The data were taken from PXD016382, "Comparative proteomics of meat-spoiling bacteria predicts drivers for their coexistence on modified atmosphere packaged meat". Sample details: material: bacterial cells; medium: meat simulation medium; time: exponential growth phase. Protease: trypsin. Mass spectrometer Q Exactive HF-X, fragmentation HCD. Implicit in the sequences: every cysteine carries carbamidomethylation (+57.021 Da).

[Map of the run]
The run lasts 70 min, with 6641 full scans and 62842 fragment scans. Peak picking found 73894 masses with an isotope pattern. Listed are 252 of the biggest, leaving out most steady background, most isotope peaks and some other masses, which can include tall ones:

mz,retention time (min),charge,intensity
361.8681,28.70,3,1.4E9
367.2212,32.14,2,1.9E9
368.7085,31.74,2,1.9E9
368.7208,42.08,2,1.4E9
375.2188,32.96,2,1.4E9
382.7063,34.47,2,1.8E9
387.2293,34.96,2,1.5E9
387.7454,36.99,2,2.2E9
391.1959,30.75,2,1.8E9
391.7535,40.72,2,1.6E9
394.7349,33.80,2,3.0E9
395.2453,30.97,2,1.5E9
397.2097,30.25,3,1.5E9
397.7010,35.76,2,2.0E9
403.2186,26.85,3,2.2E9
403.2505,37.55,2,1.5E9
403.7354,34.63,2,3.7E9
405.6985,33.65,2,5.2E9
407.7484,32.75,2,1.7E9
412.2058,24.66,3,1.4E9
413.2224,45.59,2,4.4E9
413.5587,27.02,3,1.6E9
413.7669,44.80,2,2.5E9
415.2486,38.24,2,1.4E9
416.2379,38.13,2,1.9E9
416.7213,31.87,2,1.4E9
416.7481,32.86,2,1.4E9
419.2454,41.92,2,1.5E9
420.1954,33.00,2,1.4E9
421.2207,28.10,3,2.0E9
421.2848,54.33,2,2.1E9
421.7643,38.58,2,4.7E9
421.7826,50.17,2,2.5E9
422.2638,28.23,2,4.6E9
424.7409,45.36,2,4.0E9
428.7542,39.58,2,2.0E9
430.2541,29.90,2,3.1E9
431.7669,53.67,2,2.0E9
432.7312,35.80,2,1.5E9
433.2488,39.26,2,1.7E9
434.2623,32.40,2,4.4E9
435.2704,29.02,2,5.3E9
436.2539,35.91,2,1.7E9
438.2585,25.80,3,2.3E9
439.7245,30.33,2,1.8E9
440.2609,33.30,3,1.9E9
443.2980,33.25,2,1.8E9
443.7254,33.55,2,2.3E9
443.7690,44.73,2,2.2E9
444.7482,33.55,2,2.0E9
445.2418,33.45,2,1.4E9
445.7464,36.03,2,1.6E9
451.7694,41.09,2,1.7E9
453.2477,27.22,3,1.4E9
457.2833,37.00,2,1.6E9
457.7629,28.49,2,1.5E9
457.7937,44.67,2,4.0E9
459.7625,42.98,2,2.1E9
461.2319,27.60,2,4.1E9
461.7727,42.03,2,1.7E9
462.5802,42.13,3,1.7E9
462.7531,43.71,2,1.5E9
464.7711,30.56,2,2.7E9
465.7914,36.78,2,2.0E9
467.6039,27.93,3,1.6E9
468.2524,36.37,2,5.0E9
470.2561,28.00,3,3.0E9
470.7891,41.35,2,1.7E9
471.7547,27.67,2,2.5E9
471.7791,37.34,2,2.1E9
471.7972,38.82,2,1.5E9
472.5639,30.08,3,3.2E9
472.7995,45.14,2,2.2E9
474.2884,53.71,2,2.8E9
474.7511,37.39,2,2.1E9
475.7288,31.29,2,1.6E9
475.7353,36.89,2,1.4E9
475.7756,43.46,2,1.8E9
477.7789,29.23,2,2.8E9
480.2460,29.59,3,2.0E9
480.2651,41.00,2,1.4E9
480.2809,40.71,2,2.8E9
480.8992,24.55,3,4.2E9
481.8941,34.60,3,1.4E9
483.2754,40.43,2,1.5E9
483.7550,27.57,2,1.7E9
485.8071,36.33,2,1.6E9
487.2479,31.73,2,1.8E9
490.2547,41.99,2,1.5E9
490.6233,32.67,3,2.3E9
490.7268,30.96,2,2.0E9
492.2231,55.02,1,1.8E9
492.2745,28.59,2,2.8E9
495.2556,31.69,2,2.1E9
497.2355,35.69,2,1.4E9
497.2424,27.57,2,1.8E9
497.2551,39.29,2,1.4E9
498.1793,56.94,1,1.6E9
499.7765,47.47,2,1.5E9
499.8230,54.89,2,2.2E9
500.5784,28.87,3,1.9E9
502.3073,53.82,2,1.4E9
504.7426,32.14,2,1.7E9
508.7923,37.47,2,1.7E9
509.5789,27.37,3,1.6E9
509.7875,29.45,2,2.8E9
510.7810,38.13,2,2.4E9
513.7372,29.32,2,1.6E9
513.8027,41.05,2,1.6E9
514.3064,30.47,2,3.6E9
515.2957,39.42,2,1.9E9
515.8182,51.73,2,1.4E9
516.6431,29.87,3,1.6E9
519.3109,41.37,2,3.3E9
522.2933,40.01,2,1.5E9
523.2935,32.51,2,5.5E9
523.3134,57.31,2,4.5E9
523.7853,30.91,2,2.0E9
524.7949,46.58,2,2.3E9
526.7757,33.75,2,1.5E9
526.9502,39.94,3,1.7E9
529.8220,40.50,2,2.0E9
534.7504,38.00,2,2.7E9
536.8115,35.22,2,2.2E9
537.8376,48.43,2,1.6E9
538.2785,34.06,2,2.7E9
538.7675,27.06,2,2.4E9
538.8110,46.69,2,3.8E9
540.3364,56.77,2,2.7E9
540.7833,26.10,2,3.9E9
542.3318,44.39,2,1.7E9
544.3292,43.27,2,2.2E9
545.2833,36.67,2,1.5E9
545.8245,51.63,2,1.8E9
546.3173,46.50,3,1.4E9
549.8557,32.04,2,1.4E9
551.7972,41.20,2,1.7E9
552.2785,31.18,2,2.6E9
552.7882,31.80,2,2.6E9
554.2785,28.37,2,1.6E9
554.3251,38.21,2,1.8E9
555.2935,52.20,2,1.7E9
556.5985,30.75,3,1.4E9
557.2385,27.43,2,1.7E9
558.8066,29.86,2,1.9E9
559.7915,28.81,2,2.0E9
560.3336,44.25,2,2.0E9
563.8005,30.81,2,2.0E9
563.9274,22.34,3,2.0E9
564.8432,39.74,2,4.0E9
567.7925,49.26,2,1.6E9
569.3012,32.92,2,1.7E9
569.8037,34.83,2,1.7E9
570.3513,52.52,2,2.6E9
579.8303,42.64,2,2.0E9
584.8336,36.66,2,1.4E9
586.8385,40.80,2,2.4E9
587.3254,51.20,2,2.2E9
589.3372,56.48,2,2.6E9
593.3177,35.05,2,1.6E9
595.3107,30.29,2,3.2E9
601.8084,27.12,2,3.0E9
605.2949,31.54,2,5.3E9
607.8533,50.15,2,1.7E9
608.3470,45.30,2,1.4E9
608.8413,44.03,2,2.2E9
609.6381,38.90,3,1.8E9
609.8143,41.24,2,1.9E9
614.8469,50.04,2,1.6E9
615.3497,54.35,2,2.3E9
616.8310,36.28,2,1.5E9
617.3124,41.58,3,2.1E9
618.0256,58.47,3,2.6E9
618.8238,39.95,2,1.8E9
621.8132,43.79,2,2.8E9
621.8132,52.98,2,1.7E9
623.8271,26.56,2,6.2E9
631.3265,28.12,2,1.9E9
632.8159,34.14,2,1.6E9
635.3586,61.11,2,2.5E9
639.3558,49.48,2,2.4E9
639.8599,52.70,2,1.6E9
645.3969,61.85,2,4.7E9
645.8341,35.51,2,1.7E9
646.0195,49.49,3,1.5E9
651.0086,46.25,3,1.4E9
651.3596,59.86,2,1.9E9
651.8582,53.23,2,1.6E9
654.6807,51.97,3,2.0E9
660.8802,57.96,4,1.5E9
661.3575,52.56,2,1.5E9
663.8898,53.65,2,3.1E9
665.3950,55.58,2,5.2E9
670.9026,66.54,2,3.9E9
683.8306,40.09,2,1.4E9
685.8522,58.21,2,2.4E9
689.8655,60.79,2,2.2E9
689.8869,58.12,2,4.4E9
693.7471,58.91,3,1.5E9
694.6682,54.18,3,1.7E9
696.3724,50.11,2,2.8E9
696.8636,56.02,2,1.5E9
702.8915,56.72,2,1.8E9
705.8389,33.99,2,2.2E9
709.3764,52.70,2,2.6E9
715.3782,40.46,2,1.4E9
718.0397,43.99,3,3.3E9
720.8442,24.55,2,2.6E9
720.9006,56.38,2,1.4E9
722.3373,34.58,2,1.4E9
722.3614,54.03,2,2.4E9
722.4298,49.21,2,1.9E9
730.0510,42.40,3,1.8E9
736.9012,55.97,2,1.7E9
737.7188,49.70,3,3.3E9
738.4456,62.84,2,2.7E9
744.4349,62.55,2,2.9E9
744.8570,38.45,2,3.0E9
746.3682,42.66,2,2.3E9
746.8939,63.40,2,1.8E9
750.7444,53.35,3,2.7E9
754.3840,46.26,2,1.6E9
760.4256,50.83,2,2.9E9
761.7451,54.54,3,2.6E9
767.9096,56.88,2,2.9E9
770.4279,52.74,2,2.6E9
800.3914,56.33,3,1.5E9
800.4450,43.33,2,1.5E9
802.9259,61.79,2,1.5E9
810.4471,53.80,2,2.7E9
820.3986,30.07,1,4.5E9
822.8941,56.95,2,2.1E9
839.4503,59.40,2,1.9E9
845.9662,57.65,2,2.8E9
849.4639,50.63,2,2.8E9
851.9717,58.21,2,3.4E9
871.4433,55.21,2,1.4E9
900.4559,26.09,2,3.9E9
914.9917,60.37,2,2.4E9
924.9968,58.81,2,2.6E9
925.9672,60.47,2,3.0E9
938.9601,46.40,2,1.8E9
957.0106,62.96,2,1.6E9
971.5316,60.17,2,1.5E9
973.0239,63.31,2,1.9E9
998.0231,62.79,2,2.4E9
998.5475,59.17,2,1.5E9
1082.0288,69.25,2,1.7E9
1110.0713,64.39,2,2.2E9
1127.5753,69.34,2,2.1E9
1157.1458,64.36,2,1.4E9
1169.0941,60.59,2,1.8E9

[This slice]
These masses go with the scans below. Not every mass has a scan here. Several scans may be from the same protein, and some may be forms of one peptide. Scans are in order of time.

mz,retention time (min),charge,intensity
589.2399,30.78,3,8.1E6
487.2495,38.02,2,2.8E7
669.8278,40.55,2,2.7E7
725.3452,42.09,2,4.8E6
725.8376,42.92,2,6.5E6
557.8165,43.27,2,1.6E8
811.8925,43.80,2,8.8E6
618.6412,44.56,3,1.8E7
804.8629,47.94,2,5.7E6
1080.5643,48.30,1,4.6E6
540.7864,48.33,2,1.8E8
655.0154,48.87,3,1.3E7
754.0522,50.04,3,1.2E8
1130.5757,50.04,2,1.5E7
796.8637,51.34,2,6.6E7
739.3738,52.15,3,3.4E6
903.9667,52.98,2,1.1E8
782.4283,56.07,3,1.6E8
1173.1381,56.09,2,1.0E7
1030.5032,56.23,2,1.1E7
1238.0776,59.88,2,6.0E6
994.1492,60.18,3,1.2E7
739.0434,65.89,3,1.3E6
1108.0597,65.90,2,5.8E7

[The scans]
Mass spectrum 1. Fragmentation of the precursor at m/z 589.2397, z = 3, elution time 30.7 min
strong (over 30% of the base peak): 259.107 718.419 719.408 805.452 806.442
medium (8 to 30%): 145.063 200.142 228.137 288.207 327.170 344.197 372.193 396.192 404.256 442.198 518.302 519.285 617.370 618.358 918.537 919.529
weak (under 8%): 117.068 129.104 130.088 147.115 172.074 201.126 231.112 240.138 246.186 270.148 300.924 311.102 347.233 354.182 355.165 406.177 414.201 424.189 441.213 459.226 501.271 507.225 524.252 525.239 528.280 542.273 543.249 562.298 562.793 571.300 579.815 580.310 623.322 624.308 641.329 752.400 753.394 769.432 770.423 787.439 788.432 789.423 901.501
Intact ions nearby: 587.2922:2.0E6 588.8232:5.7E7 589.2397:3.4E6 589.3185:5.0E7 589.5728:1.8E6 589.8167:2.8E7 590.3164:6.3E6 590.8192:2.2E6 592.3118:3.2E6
Sequence: none found

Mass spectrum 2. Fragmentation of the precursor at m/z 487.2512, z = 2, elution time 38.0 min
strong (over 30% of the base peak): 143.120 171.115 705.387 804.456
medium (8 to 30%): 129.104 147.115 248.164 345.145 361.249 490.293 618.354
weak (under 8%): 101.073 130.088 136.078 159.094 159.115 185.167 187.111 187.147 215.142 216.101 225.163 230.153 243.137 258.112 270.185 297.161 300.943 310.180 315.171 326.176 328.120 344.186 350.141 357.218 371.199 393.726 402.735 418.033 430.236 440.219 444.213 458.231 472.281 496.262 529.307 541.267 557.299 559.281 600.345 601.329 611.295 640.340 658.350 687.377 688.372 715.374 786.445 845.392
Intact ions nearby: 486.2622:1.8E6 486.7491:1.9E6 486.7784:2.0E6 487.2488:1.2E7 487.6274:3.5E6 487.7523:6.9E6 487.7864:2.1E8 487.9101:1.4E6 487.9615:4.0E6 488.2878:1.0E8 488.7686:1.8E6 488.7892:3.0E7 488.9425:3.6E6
Sequence: KSFDWYK (likely, 80%) or NISYWYK (unlikely, 10%)
More than one peptide fits the precursor and some of the fragments.
Protein: Glycoside hydrolase family 1 protein (RAK27_07755, A0AAW9JTG2), if the peptide is right
Fragment assignments (first sequence): {"y1-17": 130.088, "immonium Y": 136.078, "y1": 147.115, "immonium W": 159.094, "y2": 310.180, "y3": 496.262, "y6": 845.392}

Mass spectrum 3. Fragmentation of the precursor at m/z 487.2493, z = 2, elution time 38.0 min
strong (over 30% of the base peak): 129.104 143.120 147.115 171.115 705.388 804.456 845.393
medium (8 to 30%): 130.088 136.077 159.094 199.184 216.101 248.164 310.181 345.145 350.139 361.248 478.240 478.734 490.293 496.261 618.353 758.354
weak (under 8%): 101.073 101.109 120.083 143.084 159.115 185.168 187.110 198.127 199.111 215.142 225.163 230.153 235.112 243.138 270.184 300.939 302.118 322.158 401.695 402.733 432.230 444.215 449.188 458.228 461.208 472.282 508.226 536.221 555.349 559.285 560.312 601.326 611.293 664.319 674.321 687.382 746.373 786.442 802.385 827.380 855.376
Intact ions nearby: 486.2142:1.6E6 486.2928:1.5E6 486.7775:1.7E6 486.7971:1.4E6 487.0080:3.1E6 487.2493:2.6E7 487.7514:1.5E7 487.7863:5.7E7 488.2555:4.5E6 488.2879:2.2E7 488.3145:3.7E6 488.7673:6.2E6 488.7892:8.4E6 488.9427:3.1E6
Sequence: KSFDWYK (confident, 99%)
Protein: Glycoside hydrolase family 1 protein (RAK27_07755, A0AAW9JTG2)
Fragment assignments: {"a1": 101.109, "immonium F": 120.083, "y1-18": 129.104, "y1-17": 130.088, "immonium Y": 136.077, "y1": 147.115, "immonium W": 159.094, "b2-18": 198.127, "b2-17": 199.111, "y2": 310.181, "int SFD": 350.139, "int FDW": 449.188, "b4-17": 461.208, "p-18^2": 478.240, "p-17^2": 478.734, "y3": 496.261, "int SFDW": 536.221, "y4": 611.293, "b5": 664.319, "y5": 758.354, "b6": 827.380, "y6": 845.393}

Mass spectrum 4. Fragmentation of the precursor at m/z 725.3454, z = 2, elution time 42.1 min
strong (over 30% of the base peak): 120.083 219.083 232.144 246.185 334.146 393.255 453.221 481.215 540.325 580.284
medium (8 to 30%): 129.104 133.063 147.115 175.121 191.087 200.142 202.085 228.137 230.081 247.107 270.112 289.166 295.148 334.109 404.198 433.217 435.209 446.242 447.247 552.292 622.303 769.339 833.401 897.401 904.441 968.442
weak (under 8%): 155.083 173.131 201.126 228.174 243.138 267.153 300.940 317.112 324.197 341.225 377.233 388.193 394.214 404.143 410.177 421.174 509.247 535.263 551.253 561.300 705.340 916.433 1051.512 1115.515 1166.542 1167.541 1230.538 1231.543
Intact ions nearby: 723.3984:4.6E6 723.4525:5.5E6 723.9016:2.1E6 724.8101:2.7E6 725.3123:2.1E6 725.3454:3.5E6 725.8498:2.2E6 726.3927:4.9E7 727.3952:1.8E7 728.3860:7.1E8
Sequence: QVIASNGMDLSSNN (probable, 90%)
Protein: Glycoside hydrolase family 1 protein (RAK27_07755, A0AAW9JTG2)
Fragment assignments: {"y1": 133.063, "a2": 200.142, "b2": 228.137, "y2-17": 230.081, "y2": 247.107, "y3-17": 317.112, "b3-17": 324.197, "b3": 341.225, "y4-17": 404.143, "y4": 421.174, "b9": 916.433}

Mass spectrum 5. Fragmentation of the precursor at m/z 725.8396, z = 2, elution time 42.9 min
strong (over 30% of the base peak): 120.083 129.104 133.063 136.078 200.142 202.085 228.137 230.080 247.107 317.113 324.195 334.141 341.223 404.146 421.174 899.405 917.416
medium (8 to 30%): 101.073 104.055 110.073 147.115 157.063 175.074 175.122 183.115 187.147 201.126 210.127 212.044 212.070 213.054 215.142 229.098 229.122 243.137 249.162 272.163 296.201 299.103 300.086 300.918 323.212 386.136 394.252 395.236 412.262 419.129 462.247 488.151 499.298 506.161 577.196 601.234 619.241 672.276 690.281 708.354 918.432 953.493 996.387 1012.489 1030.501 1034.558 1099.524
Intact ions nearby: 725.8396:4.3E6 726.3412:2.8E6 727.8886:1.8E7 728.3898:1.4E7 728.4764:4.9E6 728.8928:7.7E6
Compared with scan 4, the neutral mass is about 0.99 Da heavier. The peaks in common include scan 4's b2, b3, y1, y2 and y4. Shifted by that mass: scan 4's b9 to 917.416.
Sequence: QVIASN[+0.9840]GMDLSSNN (probable, 95%)
Protein: Glycoside hydrolase family 1 protein (RAK27_07755, A0AAW9JTG2)
Fragment assignments: {"a1": 101.073, "immonium M": 104.055, "y1": 133.063, "int SS-18": 157.063, "int SS": 175.074, "int LS-18": 183.115, "a2": 200.142, "int LS": 201.126, "int SN": 202.085, "b2-18": 210.127, "b2": 228.137, "y2-18": 229.098, "int DL": 229.122, "y2-17": 230.080, "y2": 247.107, "int IAS": 272.163, "y3-17": 317.113, "b3-18": 323.212, "b3-17": 324.195, "y3": 334.141, "b3": 341.223, "b4-18": 394.252, "b4-17": 395.236, "y4-17": 404.146, "b4": 412.262, "int N[+0.9840]GMD": 419.129, "y4": 421.174, "b5": 499.298, "b9-18": 899.405, "b9": 917.416, "b10-18": 1012.489, "b10": 1030.501, "b11-18": 1099.524}

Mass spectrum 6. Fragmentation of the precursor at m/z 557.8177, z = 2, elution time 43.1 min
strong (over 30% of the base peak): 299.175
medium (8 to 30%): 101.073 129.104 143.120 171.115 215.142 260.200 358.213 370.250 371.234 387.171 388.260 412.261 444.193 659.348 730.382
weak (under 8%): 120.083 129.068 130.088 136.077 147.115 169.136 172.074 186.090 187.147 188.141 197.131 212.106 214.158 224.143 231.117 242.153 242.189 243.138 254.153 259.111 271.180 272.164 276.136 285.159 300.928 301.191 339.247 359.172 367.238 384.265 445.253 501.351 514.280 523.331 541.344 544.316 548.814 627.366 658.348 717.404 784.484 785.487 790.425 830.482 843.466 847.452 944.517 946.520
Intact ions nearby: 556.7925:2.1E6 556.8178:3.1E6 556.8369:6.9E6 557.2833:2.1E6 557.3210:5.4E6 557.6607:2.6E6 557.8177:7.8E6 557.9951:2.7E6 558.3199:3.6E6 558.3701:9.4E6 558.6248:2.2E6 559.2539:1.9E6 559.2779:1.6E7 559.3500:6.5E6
Sequence: GLTIADVSPGGK (confident, 99%)
Protein: Glycoside hydrolase family 1 protein (RAK27_07755, A0AAW9JTG2)
Fragment assignments: {"y1-18": 129.104, "y1-17": 130.088, "a2": 143.120, "y1": 147.115, "b2": 171.115, "int PGG": 212.106, "b3-18": 254.153, "b3": 272.164, "y4": 358.213, "b4-18": 367.238, "y6": 544.316, "p-18^2": 548.814, "y7": 659.348, "y8": 730.382, "y9": 843.466, "y10": 944.517}
Further peaks fit a co-eluting peptide: IKAPNVTVGYLNQPR (3+), giving b2 242.189, y4 514.280, y5 627.366, y6 790.425, y7 847.452, y8 946.520

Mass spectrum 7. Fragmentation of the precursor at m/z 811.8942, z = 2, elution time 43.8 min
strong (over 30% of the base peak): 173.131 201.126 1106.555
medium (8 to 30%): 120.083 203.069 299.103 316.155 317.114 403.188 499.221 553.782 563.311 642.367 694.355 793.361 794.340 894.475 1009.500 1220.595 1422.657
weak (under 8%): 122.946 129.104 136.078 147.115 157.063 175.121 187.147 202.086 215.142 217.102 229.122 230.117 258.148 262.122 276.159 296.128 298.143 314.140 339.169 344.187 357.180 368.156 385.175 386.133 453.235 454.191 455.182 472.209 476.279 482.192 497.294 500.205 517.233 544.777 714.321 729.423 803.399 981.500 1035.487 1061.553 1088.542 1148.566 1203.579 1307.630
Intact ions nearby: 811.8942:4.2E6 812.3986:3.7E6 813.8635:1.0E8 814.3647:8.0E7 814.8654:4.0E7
Sequence: SIDSNPDTVMSTVEK (confident, 99%)
Protein: Glycoside hydrolase family 1 protein (RAK27_07755, A0AAW9JTG2)
Fragment assignments: {"y1-18": 129.104, "y1": 147.115, "a2": 173.131, "b2": 201.126, "int SN": 202.086, "int DS": 203.069, "int ID": 229.122, "y2-18": 258.148, "y2": 276.159, "int PDT-18": 296.128, "b3-18": 298.143, "int DSN-18": 299.103, "int PDT": 314.140, "b3": 316.155, "int DSN": 317.114, "b4-18": 385.175, "b4": 403.188, "y4": 476.279, "b5-18": 499.221, "b5-17": 500.205, "b5": 517.233, "y10-18^2": 544.777, "y10^2": 553.782, "y5": 563.311, "y6": 694.355, "y8": 894.475, "y9": 1009.500, "y10-18": 1088.542, "y10": 1106.555, "y11-17": 1203.579, "y11": 1220.595, "y12": 1307.630, "y13": 1422.657}

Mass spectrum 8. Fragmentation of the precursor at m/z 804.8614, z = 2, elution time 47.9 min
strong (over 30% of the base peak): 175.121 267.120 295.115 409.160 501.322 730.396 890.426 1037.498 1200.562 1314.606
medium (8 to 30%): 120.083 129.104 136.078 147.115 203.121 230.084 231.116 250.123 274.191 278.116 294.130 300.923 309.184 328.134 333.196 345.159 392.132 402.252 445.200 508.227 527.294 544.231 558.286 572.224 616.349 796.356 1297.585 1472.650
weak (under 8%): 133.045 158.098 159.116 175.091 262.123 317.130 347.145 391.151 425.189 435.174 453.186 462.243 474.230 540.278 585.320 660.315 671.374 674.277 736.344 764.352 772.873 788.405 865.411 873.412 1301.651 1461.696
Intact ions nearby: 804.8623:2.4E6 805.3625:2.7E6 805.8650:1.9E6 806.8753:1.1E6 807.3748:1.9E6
Sequence: M[+15.9949]FNYFCNDVQVR (confident, 99%)
Protein: Glycoside hydrolase family 1 protein (RAK27_07755, A0AAW9JTG2)
Fragment assignments: {"immonium F": 120.083, "immonium C(cam)": 133.045, "immonium Y": 136.078, "y1": 175.121, "b2-64": 231.116, "int NY-28": 250.123, "int FN": 262.123, "a2": 267.120, "y2": 274.191, "int NY": 278.116, "b2": 295.115, "b3-64": 345.159, "b3-18": 391.151, "b3-17": 392.132, "y3": 402.252, "b3": 409.160, "int FNY": 425.189, "y4": 501.322, "b4-64": 508.227, "a4": 544.231, "b4": 572.224, "y5": 616.349, "y6": 730.396, "y7": 890.426, "y8": 1037.498, "y9": 1200.562, "y10-17": 1297.585, "y10": 1314.606}

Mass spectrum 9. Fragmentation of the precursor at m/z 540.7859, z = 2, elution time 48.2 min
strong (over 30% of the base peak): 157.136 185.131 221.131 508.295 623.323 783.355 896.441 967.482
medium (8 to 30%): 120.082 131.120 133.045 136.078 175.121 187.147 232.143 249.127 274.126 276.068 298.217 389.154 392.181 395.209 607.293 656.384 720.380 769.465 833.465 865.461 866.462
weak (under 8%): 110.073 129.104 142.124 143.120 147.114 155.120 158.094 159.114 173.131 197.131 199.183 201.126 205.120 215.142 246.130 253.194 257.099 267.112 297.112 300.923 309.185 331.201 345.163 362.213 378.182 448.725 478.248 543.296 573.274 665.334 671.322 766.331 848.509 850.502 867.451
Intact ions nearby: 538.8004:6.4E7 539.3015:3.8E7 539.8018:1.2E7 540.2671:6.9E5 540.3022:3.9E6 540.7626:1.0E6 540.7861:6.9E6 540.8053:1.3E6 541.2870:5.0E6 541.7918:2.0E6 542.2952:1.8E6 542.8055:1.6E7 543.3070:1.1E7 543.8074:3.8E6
Sequence: IALCDLYGR (confident, 99%)
Protein: Glycoside hydrolase family 1 protein (RAK27_07755, A0AAW9JTG2)
Fragment assignments: {"immonium C(cam)": 133.045, "immonium Y": 136.078, "a2": 157.136, "y1-17": 158.094, "y1": 175.121, "b2": 185.131, "y2": 232.143, "int LC-28": 246.130, "int LC": 274.126, "int CD": 276.068, "b3": 298.217, "int ALC": 345.163, "y3-17": 378.182, "int LCD": 389.154, "y6^2": 392.181, "y3": 395.209, "y7^2": 448.725, "y4": 508.295, "b5": 573.274, "y5": 623.323, "y6-17": 766.331, "y6": 783.355, "y7": 896.441, "y8": 967.482}

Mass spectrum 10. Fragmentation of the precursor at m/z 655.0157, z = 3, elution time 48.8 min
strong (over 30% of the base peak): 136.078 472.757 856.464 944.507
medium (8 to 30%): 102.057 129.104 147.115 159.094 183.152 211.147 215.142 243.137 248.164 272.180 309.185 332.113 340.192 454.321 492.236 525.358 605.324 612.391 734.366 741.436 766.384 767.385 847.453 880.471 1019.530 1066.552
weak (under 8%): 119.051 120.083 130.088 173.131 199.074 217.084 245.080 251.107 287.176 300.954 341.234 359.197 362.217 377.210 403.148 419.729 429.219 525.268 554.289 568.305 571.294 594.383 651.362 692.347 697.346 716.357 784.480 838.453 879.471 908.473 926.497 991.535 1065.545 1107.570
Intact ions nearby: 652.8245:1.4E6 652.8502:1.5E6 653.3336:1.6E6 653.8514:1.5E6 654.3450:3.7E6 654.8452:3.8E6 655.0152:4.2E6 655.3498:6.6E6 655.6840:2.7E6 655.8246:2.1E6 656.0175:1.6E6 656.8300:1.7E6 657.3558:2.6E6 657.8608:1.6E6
Sequence: RALLASEDYPLEIDETK (confident, 99%)
Protein: Glycoside hydrolase family 1 protein (RAK27_07755, A0AAW9JTG2)
Fragment assignments: {"immonium E": 102.057, "y1-18": 129.104, "y1-17": 130.088, "immonium Y": 136.078, "y1": 147.115, "int PL-28": 183.152, "int SE-18": 199.074, "int PL": 211.147, "int LE-28": 215.142, "int SE": 217.084, "int LE": 243.137, "int ED": 245.080, "y2": 248.164, "int SED": 332.113, "int PLE": 340.192, "b3": 341.234, "y3-18": 359.197, "b7-18^2": 362.217, "y3": 377.210, "b8-18^2": 419.729, "b4": 454.321, "y8^2": 472.757, "y4": 492.236, "b5": 525.358, "y9^2": 554.289, "int PLEID": 568.305, "b6-18": 594.383, "y5": 605.324, "b6": 612.391, "int PLEIDE": 697.346, "y6-18": 716.357, "y6": 734.366, "b7": 741.436, "b8-18": 838.453, "y7": 847.453, "b8": 856.464, "y8-18": 926.497, "y8": 944.507, "a9": 991.535, "b9": 1019.530, "y9": 1107.570}

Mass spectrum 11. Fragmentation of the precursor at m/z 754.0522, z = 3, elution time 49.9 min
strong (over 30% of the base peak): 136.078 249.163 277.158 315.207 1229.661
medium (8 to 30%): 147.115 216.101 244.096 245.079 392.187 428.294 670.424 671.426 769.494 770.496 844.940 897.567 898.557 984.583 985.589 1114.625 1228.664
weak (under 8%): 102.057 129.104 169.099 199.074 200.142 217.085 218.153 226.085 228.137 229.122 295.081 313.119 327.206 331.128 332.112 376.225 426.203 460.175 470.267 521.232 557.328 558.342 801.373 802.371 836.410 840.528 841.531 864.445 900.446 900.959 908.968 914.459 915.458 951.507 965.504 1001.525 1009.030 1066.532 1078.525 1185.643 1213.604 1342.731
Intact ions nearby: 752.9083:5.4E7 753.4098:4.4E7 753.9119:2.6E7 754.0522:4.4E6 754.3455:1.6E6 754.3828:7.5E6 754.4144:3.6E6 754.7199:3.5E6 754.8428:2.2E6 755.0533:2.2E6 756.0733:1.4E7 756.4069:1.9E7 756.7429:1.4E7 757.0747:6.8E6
Sequence: NESLQNNFQALHNQFVASAK (confident, 99%)
Protein: Glycoside hydrolase family 1 protein (RAK27_07755, A0AAW9JTG2)
Fragment assignments: {"immonium E": 102.057, "y1-18": 129.104, "y1": 147.115, "y2-18": 200.142, "a2": 216.101, "y2": 218.153, "b2-18": 226.085, "b2": 244.096, "b3-18": 313.119, "b3": 331.128, "y4": 376.225, "b4-18": 426.203, "y15^2": 844.940, "y16-17^2": 900.446, "y16^2": 908.968, "y17^2": 965.504, "y9": 1001.525, "y18^2": 1009.030, "y10": 1114.625, "y11": 1185.643}

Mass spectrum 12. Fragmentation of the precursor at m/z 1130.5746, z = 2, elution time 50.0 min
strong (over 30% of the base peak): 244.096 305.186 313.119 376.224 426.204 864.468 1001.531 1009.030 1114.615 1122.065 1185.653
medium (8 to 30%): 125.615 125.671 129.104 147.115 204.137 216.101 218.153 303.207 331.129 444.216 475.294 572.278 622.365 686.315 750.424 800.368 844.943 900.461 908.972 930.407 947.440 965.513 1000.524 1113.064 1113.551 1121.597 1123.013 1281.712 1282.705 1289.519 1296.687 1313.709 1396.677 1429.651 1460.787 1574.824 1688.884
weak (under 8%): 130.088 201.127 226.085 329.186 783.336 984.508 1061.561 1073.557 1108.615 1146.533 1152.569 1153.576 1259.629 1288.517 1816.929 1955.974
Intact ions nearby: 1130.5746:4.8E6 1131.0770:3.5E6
The same neutral mass as scan 11, in a different charge state and at about the same time. The peaks in common include that scan's y4, y9, y10, y11, y15^2, y16^2, y17^2 and y18^2.
Sequence: NESLQNNFQALHNQFVASAK (confident, 99%)
Protein: Glycoside hydrolase family 1 protein (RAK27_07755, A0AAW9JTG2)
Fragment assignments: {"y1-18": 129.104, "y1-17": 130.088, "y1": 147.115, "y2-17": 201.127, "a2": 216.101, "y2": 218.153, "b2-18": 226.085, "b2": 244.096, "y3": 305.186, "b3-18": 313.119, "int SLQ": 329.186, "b3": 331.129, "y4": 376.224, "b4-18": 426.204, "b4": 444.216, "y5": 475.294, "b5": 572.278, "y6": 622.365, "b6": 686.315, "y7": 750.424, "b7-17": 783.336, "b7": 800.368, "y15^2": 844.943, "y8": 864.468, "y16-17^2": 900.461, "y16^2": 908.972, "b8-17": 930.407, "b8": 947.440, "y17^2": 965.513, "y9-17": 984.508, "y18-17^2": 1000.524, "y9": 1001.531, "y18^2": 1009.030, "y19^2": 1073.557, "y10": 1114.615, "p-17^2": 1122.065, "b10": 1146.533, "y11": 1185.653, "b11": 1259.629, "y12-17": 1296.687, "y12": 1313.709, "b12": 1396.677, "y13": 1460.787, "y14": 1574.824, "y15": 1688.884, "y16": 1816.929, "b17": 1955.974}

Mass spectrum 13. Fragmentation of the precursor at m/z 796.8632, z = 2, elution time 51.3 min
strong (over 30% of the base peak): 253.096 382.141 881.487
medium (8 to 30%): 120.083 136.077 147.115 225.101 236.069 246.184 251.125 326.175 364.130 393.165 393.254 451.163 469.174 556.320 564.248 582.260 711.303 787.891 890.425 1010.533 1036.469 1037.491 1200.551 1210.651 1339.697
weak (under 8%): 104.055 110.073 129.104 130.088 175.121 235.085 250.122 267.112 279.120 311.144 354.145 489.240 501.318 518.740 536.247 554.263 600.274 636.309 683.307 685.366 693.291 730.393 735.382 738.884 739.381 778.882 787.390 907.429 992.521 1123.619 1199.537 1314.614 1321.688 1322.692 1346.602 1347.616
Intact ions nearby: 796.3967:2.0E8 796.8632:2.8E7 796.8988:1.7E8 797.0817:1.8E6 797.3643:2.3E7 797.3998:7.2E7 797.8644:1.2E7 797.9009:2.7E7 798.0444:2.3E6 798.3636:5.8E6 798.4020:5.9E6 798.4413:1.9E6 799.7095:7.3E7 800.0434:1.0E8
Compared with scan 8, the neutral mass is about 16.00 Da lighter. Recurring here: scan 8's y1, y4, y6, y7, y8, y9 and y10. Shifted by that mass: that scan's b2 to 279.120, b3 to 393.165.
Sequence: MFNYFCNDVQVR (confident, 99%)
Protein: Glycoside hydrolase family 1 protein (RAK27_07755, A0AAW9JTG2)
Fragment assignments: {"immonium M": 104.055, "immonium F": 120.083, "immonium Y": 136.077, "y1": 175.121, "a2": 251.125, "b2": 279.120, "b3": 393.165, "y4": 501.318, "y6": 730.393, "y7": 890.425, "y8": 1037.491, "y9": 1200.551, "y10": 1314.614}

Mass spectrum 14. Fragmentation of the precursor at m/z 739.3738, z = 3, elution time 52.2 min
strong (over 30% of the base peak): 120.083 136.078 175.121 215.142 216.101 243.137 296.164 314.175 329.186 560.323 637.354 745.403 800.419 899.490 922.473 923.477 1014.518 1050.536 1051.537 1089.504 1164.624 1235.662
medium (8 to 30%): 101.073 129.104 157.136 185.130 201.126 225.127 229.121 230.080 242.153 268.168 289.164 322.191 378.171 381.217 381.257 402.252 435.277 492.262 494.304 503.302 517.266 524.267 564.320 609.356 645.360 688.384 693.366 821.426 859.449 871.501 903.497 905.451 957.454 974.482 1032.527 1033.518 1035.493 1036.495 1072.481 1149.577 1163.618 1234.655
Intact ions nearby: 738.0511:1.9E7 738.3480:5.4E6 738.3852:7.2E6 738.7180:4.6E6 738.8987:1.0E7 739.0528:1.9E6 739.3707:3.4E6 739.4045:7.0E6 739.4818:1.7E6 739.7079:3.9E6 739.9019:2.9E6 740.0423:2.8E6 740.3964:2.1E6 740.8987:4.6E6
Sequence: RYGFIYVDLDDNGQGTLNR (confident, 99%)
Protein: Glycoside hydrolase family 1 protein (RAK27_07755, A0AAW9JTG2)
Fragment assignments: {"immonium Q": 101.073, "immonium F": 120.083, "immonium Y": 136.078, "y1": 175.121, "y2": 289.164, "int TLN": 329.186, "int YVD": 378.171, "y3": 402.252, "y4": 503.302, "b4": 524.267, "y5": 560.323, "a5": 609.356, "b5": 637.354, "y6": 688.384, "y7": 745.403, "b6": 800.419, "y8": 859.449, "b7": 899.490, "y9-17": 957.454, "y9": 974.482, "b8": 1014.518, "y10-17": 1072.481, "y10": 1089.504}
Further peaks fit a co-eluting peptide: ELAIQTQEELFR (2+), giving b2 243.137, b3 314.175, y2 322.191, y3 435.277, y4 564.320, y5 693.366, y6 821.426, y7 922.473, y8 1050.536, y9 1163.618, y10 1234.655

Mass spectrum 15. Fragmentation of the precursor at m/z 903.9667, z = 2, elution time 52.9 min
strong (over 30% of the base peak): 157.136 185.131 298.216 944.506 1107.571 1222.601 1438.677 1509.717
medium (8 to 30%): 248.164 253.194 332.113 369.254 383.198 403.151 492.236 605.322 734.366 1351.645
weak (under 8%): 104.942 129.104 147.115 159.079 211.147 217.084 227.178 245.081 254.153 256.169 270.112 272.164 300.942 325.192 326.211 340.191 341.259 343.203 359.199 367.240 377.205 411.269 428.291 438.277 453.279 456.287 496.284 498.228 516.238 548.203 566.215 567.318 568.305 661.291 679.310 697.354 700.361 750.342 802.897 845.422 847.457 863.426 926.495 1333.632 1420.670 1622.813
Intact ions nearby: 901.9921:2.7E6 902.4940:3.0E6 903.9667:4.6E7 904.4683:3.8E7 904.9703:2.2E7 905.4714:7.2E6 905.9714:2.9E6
Relative to scan 10, this peptide measures about 156.11 Da lighter. Recurring here: that scan's y2, y3, y4, y5, y6, y7, y8 and y9. Moved by the same mass: that scan's b3 to 185.131 (b2 here), b4 to 298.216 (b3 here), b5 to 369.254 (b4 here), b6 to 456.287 (b5 here), b8 to 700.361 (b7 here).
Sequence: ALLASEDYPLEIDETK (confident, 99%)
Protein: Glycoside hydrolase family 1 protein (RAK27_07755, A0AAW9JTG2)
Fragment assignments: {"y1-18": 129.104, "y1": 147.115, "a2": 157.136, "int AS": 159.079, "b2": 185.131, "int PL": 211.147, "int SE": 217.084, "int LL": 227.178, "int ED": 245.081, "y2": 248.164, "int LAS-18": 254.153, "int LAS": 272.164, "b3": 298.216, "int SED": 332.113, "int PLE": 340.191, "a4": 341.259, "y3-18": 359.199, "b4": 369.254, "y3": 377.205, "int ASED": 403.151, "a5": 428.291, "b5-18": 438.277, "int PLEI": 453.279, "b5": 456.287, "y4": 492.236, "b6-18": 567.318, "int PLEID": 568.305, "y5": 605.322, "int PLEIDE": 697.354, "b7": 700.361, "y6": 734.366, "y14-18^2": 802.897, "b8-18": 845.422, "y7": 847.457, "b8": 863.426, "y8-18": 926.495, "y8": 944.506, "y9": 1107.571, "y10": 1222.601, "y11-18": 1333.632, "y11": 1351.645, "y12-18": 1420.670, "y12": 1438.677, "y13": 1509.717, "y14": 1622.813}

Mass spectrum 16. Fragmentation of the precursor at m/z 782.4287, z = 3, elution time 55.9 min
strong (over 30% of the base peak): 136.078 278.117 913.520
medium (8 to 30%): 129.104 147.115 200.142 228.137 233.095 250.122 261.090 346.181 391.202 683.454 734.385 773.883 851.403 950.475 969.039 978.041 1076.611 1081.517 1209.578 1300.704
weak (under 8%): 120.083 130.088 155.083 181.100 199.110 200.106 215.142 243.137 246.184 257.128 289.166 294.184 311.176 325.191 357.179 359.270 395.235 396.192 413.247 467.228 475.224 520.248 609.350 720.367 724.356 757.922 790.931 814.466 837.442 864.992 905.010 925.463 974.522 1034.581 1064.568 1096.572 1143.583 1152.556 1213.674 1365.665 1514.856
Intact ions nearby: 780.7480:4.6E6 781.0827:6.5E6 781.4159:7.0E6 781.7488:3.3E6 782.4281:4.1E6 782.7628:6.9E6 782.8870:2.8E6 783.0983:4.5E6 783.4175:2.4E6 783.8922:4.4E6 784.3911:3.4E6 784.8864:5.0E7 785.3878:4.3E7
Sequence: YNIEPTITISHYETPLNLVK (confident, 99%)
Protein: Glycoside hydrolase family 1 protein (RAK27_07755, A0AAW9JTG2)
Fragment assignments: {"y1-18": 129.104, "y1-17": 130.088, "immonium Y": 136.078, "y1": 147.115, "int PT-18": 181.100, "int PT": 199.110, "int NI-28": 200.142, "int TI": 215.142, "int NI": 228.137, "int IE": 243.137, "y2": 246.184, "a2": 250.122, "b2-17": 261.090, "b2": 278.117, "int PLN": 325.191, "int NIE": 357.179, "y3": 359.270, "b3": 391.202, "int PTIT": 413.247, "b4": 520.248, "y6": 683.454, "y13^2": 757.922, "y14^2": 814.466, "y15^2": 864.992, "y16-17^2": 905.010, "y16^2": 913.520, "y17-18^2": 969.039, "y17^2": 978.041, "y18^2": 1034.581, "y9": 1076.611, "y10": 1213.674, "y11": 1300.704}
Further peaks fit a co-eluting peptide: QAGVGAMVMSEISER (2+), giving b2 200.106, b3 257.128, y7 851.403, y8 950.475, y9 1081.517, y10 1152.556, y11 1209.578, y13 1365.665

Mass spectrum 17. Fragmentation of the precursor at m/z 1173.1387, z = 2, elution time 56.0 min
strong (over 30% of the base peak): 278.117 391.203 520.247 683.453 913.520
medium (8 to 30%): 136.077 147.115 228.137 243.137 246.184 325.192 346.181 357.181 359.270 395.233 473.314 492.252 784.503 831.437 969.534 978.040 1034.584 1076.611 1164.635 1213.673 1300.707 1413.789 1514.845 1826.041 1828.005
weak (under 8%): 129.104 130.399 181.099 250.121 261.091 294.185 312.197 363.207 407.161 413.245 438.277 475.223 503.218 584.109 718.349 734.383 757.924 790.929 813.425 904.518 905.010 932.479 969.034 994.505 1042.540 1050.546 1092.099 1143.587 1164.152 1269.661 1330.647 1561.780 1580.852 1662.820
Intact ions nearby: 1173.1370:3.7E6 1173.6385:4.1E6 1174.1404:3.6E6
Same neutral mass as scan 16, in a different charge state and at about the same time. Shared peaks include scan 16's y6, y9, y10, y11, y13^2, y16^2, y17^2 and y18^2.
Sequence: YNIEPTITISHYETPLNLVK (confident, 99%)
Protein: Glycoside hydrolase family 1 protein (RAK27_07755, A0AAW9JTG2)
Fragment assignments: {"y1-18": 129.104, "immonium Y": 136.077, "y1": 147.115, "int NI": 228.137, "int IE": 243.137, "y2": 246.184, "a2": 250.121, "b2-17": 261.091, "b2": 278.117, "int PTI-18": 294.185, "int PTI": 312.197, "int PLN": 325.192, "int NIE": 357.181, "y3": 359.270, "a3": 363.207, "b3": 391.203, "int PTIT": 413.245, "int PLNL": 438.277, "y4": 473.314, "a4": 492.252, "b4-17": 503.218, "b4": 520.247, "y6": 683.453, "b6": 718.349, "y13^2": 757.924, "y7": 784.503, "b7-18": 813.425, "b7": 831.437, "y16-18^2": 904.518, "y16-17^2": 905.010, "y16^2": 913.520, "b8": 932.479, "y17-18^2": 969.034, "y17-17^2": 969.534, "y17^2": 978.040, "y18^2": 1034.584, "b18^2": 1050.546, "y9": 1076.611, "y10": 1213.673, "b11": 1269.661, "y11": 1300.707, "y12": 1413.789, "y13": 1514.845, "b13": 1561.780, "b14": 1662.820, "y16": 1826.041}

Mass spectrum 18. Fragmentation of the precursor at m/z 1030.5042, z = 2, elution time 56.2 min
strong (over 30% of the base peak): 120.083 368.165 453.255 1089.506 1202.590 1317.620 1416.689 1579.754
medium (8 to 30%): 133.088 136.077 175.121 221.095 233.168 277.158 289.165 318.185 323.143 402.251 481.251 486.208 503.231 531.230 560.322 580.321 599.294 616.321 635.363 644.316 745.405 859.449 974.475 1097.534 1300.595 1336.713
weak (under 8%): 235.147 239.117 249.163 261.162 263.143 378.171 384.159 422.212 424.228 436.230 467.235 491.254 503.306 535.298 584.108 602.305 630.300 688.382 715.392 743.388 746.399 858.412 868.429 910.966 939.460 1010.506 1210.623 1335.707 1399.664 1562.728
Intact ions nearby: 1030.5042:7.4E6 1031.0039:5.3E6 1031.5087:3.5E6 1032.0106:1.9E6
Against scan 14, this peptide measures about 156.11 Da lighter. Recurring here: scan 14's y2, y3, y5, y6, y7, y8, y9 and y10. Moved by the same mass: scan 14's b4 to 368.165 (b3 here), b5 to 481.251 (b4 here), b6 to 644.316 (b5 here), b7 to 743.388 (b6 here), b8 to 858.412 (b7 here).
Sequence: YGFIYVDLDDNGQGTLNR (confident, 99%)
Protein: Glycoside hydrolase family 1 protein (RAK27_07755, A0AAW9JTG2)
Fragment assignments: {"immonium F": 120.083, "immonium Y": 136.077, "y1": 175.121, "b2": 221.095, "int FI-28": 233.168, "int YV-28": 235.147, "int IY-28": 249.163, "int FI": 261.162, "int YV": 263.143, "int IY": 277.158, "y2": 289.165, "int GFI": 318.185, "b3": 368.165, "int YVD": 378.171, "y3": 402.251, "int FIY": 424.228, "a4": 453.255, "b4": 481.251, "int IYVD": 491.254, "y5": 560.322, "a5": 616.321, "b5": 644.316, "y6": 688.382, "a6": 715.392, "b6": 743.388, "y7": 745.405, "b7": 858.412, "y8": 859.449, "y9": 974.475, "y10": 1089.506, "y11": 1202.590, "y12-17": 1300.595, "y12": 1317.620, "y13-17": 1399.664, "y13": 1416.689, "y14-17": 1562.728, "y14": 1579.754}

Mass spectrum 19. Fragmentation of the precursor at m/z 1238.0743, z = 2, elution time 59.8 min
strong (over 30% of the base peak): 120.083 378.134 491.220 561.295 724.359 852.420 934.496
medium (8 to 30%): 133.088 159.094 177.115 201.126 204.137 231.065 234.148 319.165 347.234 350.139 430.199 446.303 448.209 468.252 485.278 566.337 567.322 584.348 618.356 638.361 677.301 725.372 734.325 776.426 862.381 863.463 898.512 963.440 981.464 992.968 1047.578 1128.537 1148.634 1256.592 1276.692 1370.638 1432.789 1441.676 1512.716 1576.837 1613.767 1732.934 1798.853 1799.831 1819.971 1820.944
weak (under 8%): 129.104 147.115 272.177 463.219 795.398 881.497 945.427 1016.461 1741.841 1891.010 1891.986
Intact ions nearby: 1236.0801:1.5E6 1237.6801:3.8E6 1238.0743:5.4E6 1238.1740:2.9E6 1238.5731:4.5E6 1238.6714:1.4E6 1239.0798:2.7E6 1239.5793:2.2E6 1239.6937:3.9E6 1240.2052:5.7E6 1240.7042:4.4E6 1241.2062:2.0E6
Sequence: DDFLWGGATAANQFEGAYLEDGK (confident, 99%)
Protein: Glycoside hydrolase family 1 protein (RAK27_07755, A0AAW9JTG2)
Fragment assignments: {"immonium F": 120.083, "y1-18": 129.104, "y1": 147.115, "immonium W": 159.094, "y2": 204.137, "b2": 231.065, "y3": 319.165, "a3": 350.139, "b3": 378.134, "y4-18": 430.199, "y4": 448.209, "b4": 491.220, "y5": 561.295, "b5": 677.301, "y6": 724.359, "b6": 734.325, "y7": 795.398, "y8": 852.420, "b8": 862.381, "b9-18": 945.427, "b9": 963.440, "y9": 981.464, "y19^2": 992.968, "b10-18": 1016.461, "y10": 1128.537, "y11": 1256.592, "y12": 1370.638, "y13": 1441.676, "y14": 1512.716, "y15": 1613.767, "y18": 1798.853}

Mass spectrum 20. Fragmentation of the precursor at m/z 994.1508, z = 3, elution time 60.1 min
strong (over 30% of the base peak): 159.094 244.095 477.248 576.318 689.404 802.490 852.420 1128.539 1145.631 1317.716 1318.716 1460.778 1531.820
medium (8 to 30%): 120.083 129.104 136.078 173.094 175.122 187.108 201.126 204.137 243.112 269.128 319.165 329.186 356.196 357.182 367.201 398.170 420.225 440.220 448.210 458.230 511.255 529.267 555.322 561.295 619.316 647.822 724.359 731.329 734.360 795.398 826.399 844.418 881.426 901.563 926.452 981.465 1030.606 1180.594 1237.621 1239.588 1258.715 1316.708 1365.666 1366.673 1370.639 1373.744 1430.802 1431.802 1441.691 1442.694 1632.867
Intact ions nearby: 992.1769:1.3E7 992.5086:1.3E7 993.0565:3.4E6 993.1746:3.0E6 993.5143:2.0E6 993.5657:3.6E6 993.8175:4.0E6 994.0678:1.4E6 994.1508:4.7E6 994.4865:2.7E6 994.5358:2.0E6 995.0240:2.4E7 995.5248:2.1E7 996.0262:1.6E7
Sequence: SIFRDDFLWGGATAANQFEGAYLEDGK with an M+2 precursor (confident, 98%)
Protein: Glycoside hydrolase family 1 protein (RAK27_07755, A0AAW9JTG2)
Fragment assignments: {"immonium F": 120.083, "y1-18": 129.104, "immonium Y": 136.078, "immonium W": 159.094, "y2-17": 187.108, "b2": 201.126, "y2": 204.137, "y3": 319.165, "y4": 448.210, "y5": 561.295, "b11^2": 647.822, "y6": 724.359, "b6": 734.360, "y7": 795.398, "y8": 852.420, "b7": 881.426, "y9": 981.465, "y10": 1128.539, "b9": 1180.594, "b10": 1237.621, "b12": 1365.666, "b12 isotope": 1366.673, "y12": 1370.639}

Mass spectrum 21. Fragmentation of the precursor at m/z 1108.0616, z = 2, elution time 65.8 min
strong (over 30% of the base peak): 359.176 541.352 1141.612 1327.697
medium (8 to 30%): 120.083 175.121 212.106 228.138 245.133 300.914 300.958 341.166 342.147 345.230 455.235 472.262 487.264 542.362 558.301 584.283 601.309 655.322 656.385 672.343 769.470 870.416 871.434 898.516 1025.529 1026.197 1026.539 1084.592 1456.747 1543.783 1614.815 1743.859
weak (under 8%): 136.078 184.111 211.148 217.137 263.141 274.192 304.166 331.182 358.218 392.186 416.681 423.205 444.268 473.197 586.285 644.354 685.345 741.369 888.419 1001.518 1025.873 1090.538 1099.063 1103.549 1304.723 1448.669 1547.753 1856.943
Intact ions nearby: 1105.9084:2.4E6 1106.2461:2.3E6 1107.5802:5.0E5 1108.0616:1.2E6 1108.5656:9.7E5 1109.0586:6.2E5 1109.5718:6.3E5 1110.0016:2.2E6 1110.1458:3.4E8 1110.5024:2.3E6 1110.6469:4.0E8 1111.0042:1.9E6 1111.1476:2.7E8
Sequence: NPFLEASEWGWEIDPVGLR (confident, 99%)
Protein: Glycoside hydrolase family 1 protein (RAK27_07755, A0AAW9JTG2)
Fragment assignments: {"immonium F": 120.083, "y1": 175.121, "a2": 184.111, "b2": 212.106, "int PF-28": 217.137, "int PF": 245.133, "a3": 331.182, "b3-18": 341.166, "b3-17": 342.147, "y3": 345.230, "int PFL": 358.218, "b3": 359.176, "a4": 444.268, "b4-17": 455.235, "b4": 472.262, "int PFLE": 487.264, "y5": 541.352, "int PFLEA": 558.301, "b5-17": 584.283, "b5": 601.309, "a6": 644.354, "b6-17": 655.322, "y6": 656.385, "b6": 672.343, "b7-18": 741.369, "y7": 769.470, "b8-18": 870.416, "b8": 888.419, "y8": 898.516, "y9": 1084.592, "p-18^2": 1099.063, "y10": 1141.612, "y11": 1327.697, "y12": 1456.747, "y13": 1543.783, "y14": 1614.815, "y15": 1743.859, "y16": 1856.943}

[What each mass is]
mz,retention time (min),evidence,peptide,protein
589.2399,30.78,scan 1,not assigned,-
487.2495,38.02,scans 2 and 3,KSFDWYK,Glycoside hydrolase family 1 protein (A0AAW9JTG2)
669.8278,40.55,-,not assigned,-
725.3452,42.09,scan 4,QVIASNGMDLSSNN,Glycoside hydrolase family 1 protein (A0AAW9JTG2)
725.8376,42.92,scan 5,QVIASN[+0.9840]GMDLSSNN,Glycoside hydrolase family 1 protein (A0AAW9JTG2)
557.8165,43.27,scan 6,GLTIADVSPGGK,Glycoside hydrolase family 1 protein (A0AAW9JTG2)
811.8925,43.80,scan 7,SIDSNPDTVMSTVEK,Glycoside hydrolase family 1 protein (A0AAW9JTG2)
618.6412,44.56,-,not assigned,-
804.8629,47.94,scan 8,M[+15.9949]FNYFCNDVQVR,Glycoside hydrolase family 1 protein (A0AAW9JTG2)
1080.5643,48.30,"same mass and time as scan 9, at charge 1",IALCDLYGR,Glycoside hydrolase family 1 protein (A0AAW9JTG2)
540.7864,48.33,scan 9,IALCDLYGR,Glycoside hydrolase family 1 protein (A0AAW9JTG2)
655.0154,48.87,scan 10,RALLASEDYPLEIDETK,Glycoside hydrolase family 1 protein (A0AAW9JTG2)
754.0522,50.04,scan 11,NESLQNNFQALHNQFVASAK,Glycoside hydrolase family 1 protein (A0AAW9JTG2)
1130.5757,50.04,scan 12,NESLQNNFQALHNQFVASAK,Glycoside hydrolase family 1 protein (A0AAW9JTG2)
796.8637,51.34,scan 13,MFNYFCNDVQVR,Glycoside hydrolase family 1 protein (A0AAW9JTG2)
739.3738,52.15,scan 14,RYGFIYVDLDDNGQGTLNR,Glycoside hydrolase family 1 protein (A0AAW9JTG2)
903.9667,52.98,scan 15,ALLASEDYPLEIDETK,Glycoside hydrolase family 1 protein (A0AAW9JTG2)
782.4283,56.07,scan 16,YNIEPTITISHYETPLNLVK,Glycoside hydrolase family 1 protein (A0AAW9JTG2)
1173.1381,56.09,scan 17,YNIEPTITISHYETPLNLVK,Glycoside hydrolase family 1 protein (A0AAW9JTG2)
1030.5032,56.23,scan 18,YGFIYVDLDDNGQGTLNR,Glycoside hydrolase family 1 protein (A0AAW9JTG2)
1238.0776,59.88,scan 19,DDFLWGGATAANQFEGAYLEDGK,Glycoside hydrolase family 1 protein (A0AAW9JTG2)
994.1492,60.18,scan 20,SIFRDDFLWGGATAANQFEGAYLEDGK with an M+2 precursor,Glycoside hydrolase family 1 protein (A0AAW9JTG2)
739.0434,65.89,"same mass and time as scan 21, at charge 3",NPFLEASEWGWEIDPVGLR,Glycoside hydrolase family 1 protein (A0AAW9JTG2)
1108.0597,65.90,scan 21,NPFLEASEWGWEIDPVGLR,Glycoside hydrolase family 1 protein (A0AAW9JTG2)

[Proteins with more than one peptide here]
- Scans 3, 4, 5, 6, 7, 8, 9, 10, 11, 12, 13, 14, 15, 16, 17, 18, 19, 20 and 21: 15 peptides of Glycoside hydrolase family 1 protein (RAK27_07755, A0AAW9JTG2). These scans cover residues 5-43, 46-62, 128-147, 200-219, 244-258, 261-272, 337-364, 437-455 and 459-479 of its 479 residues. Scan 2 may belong here too.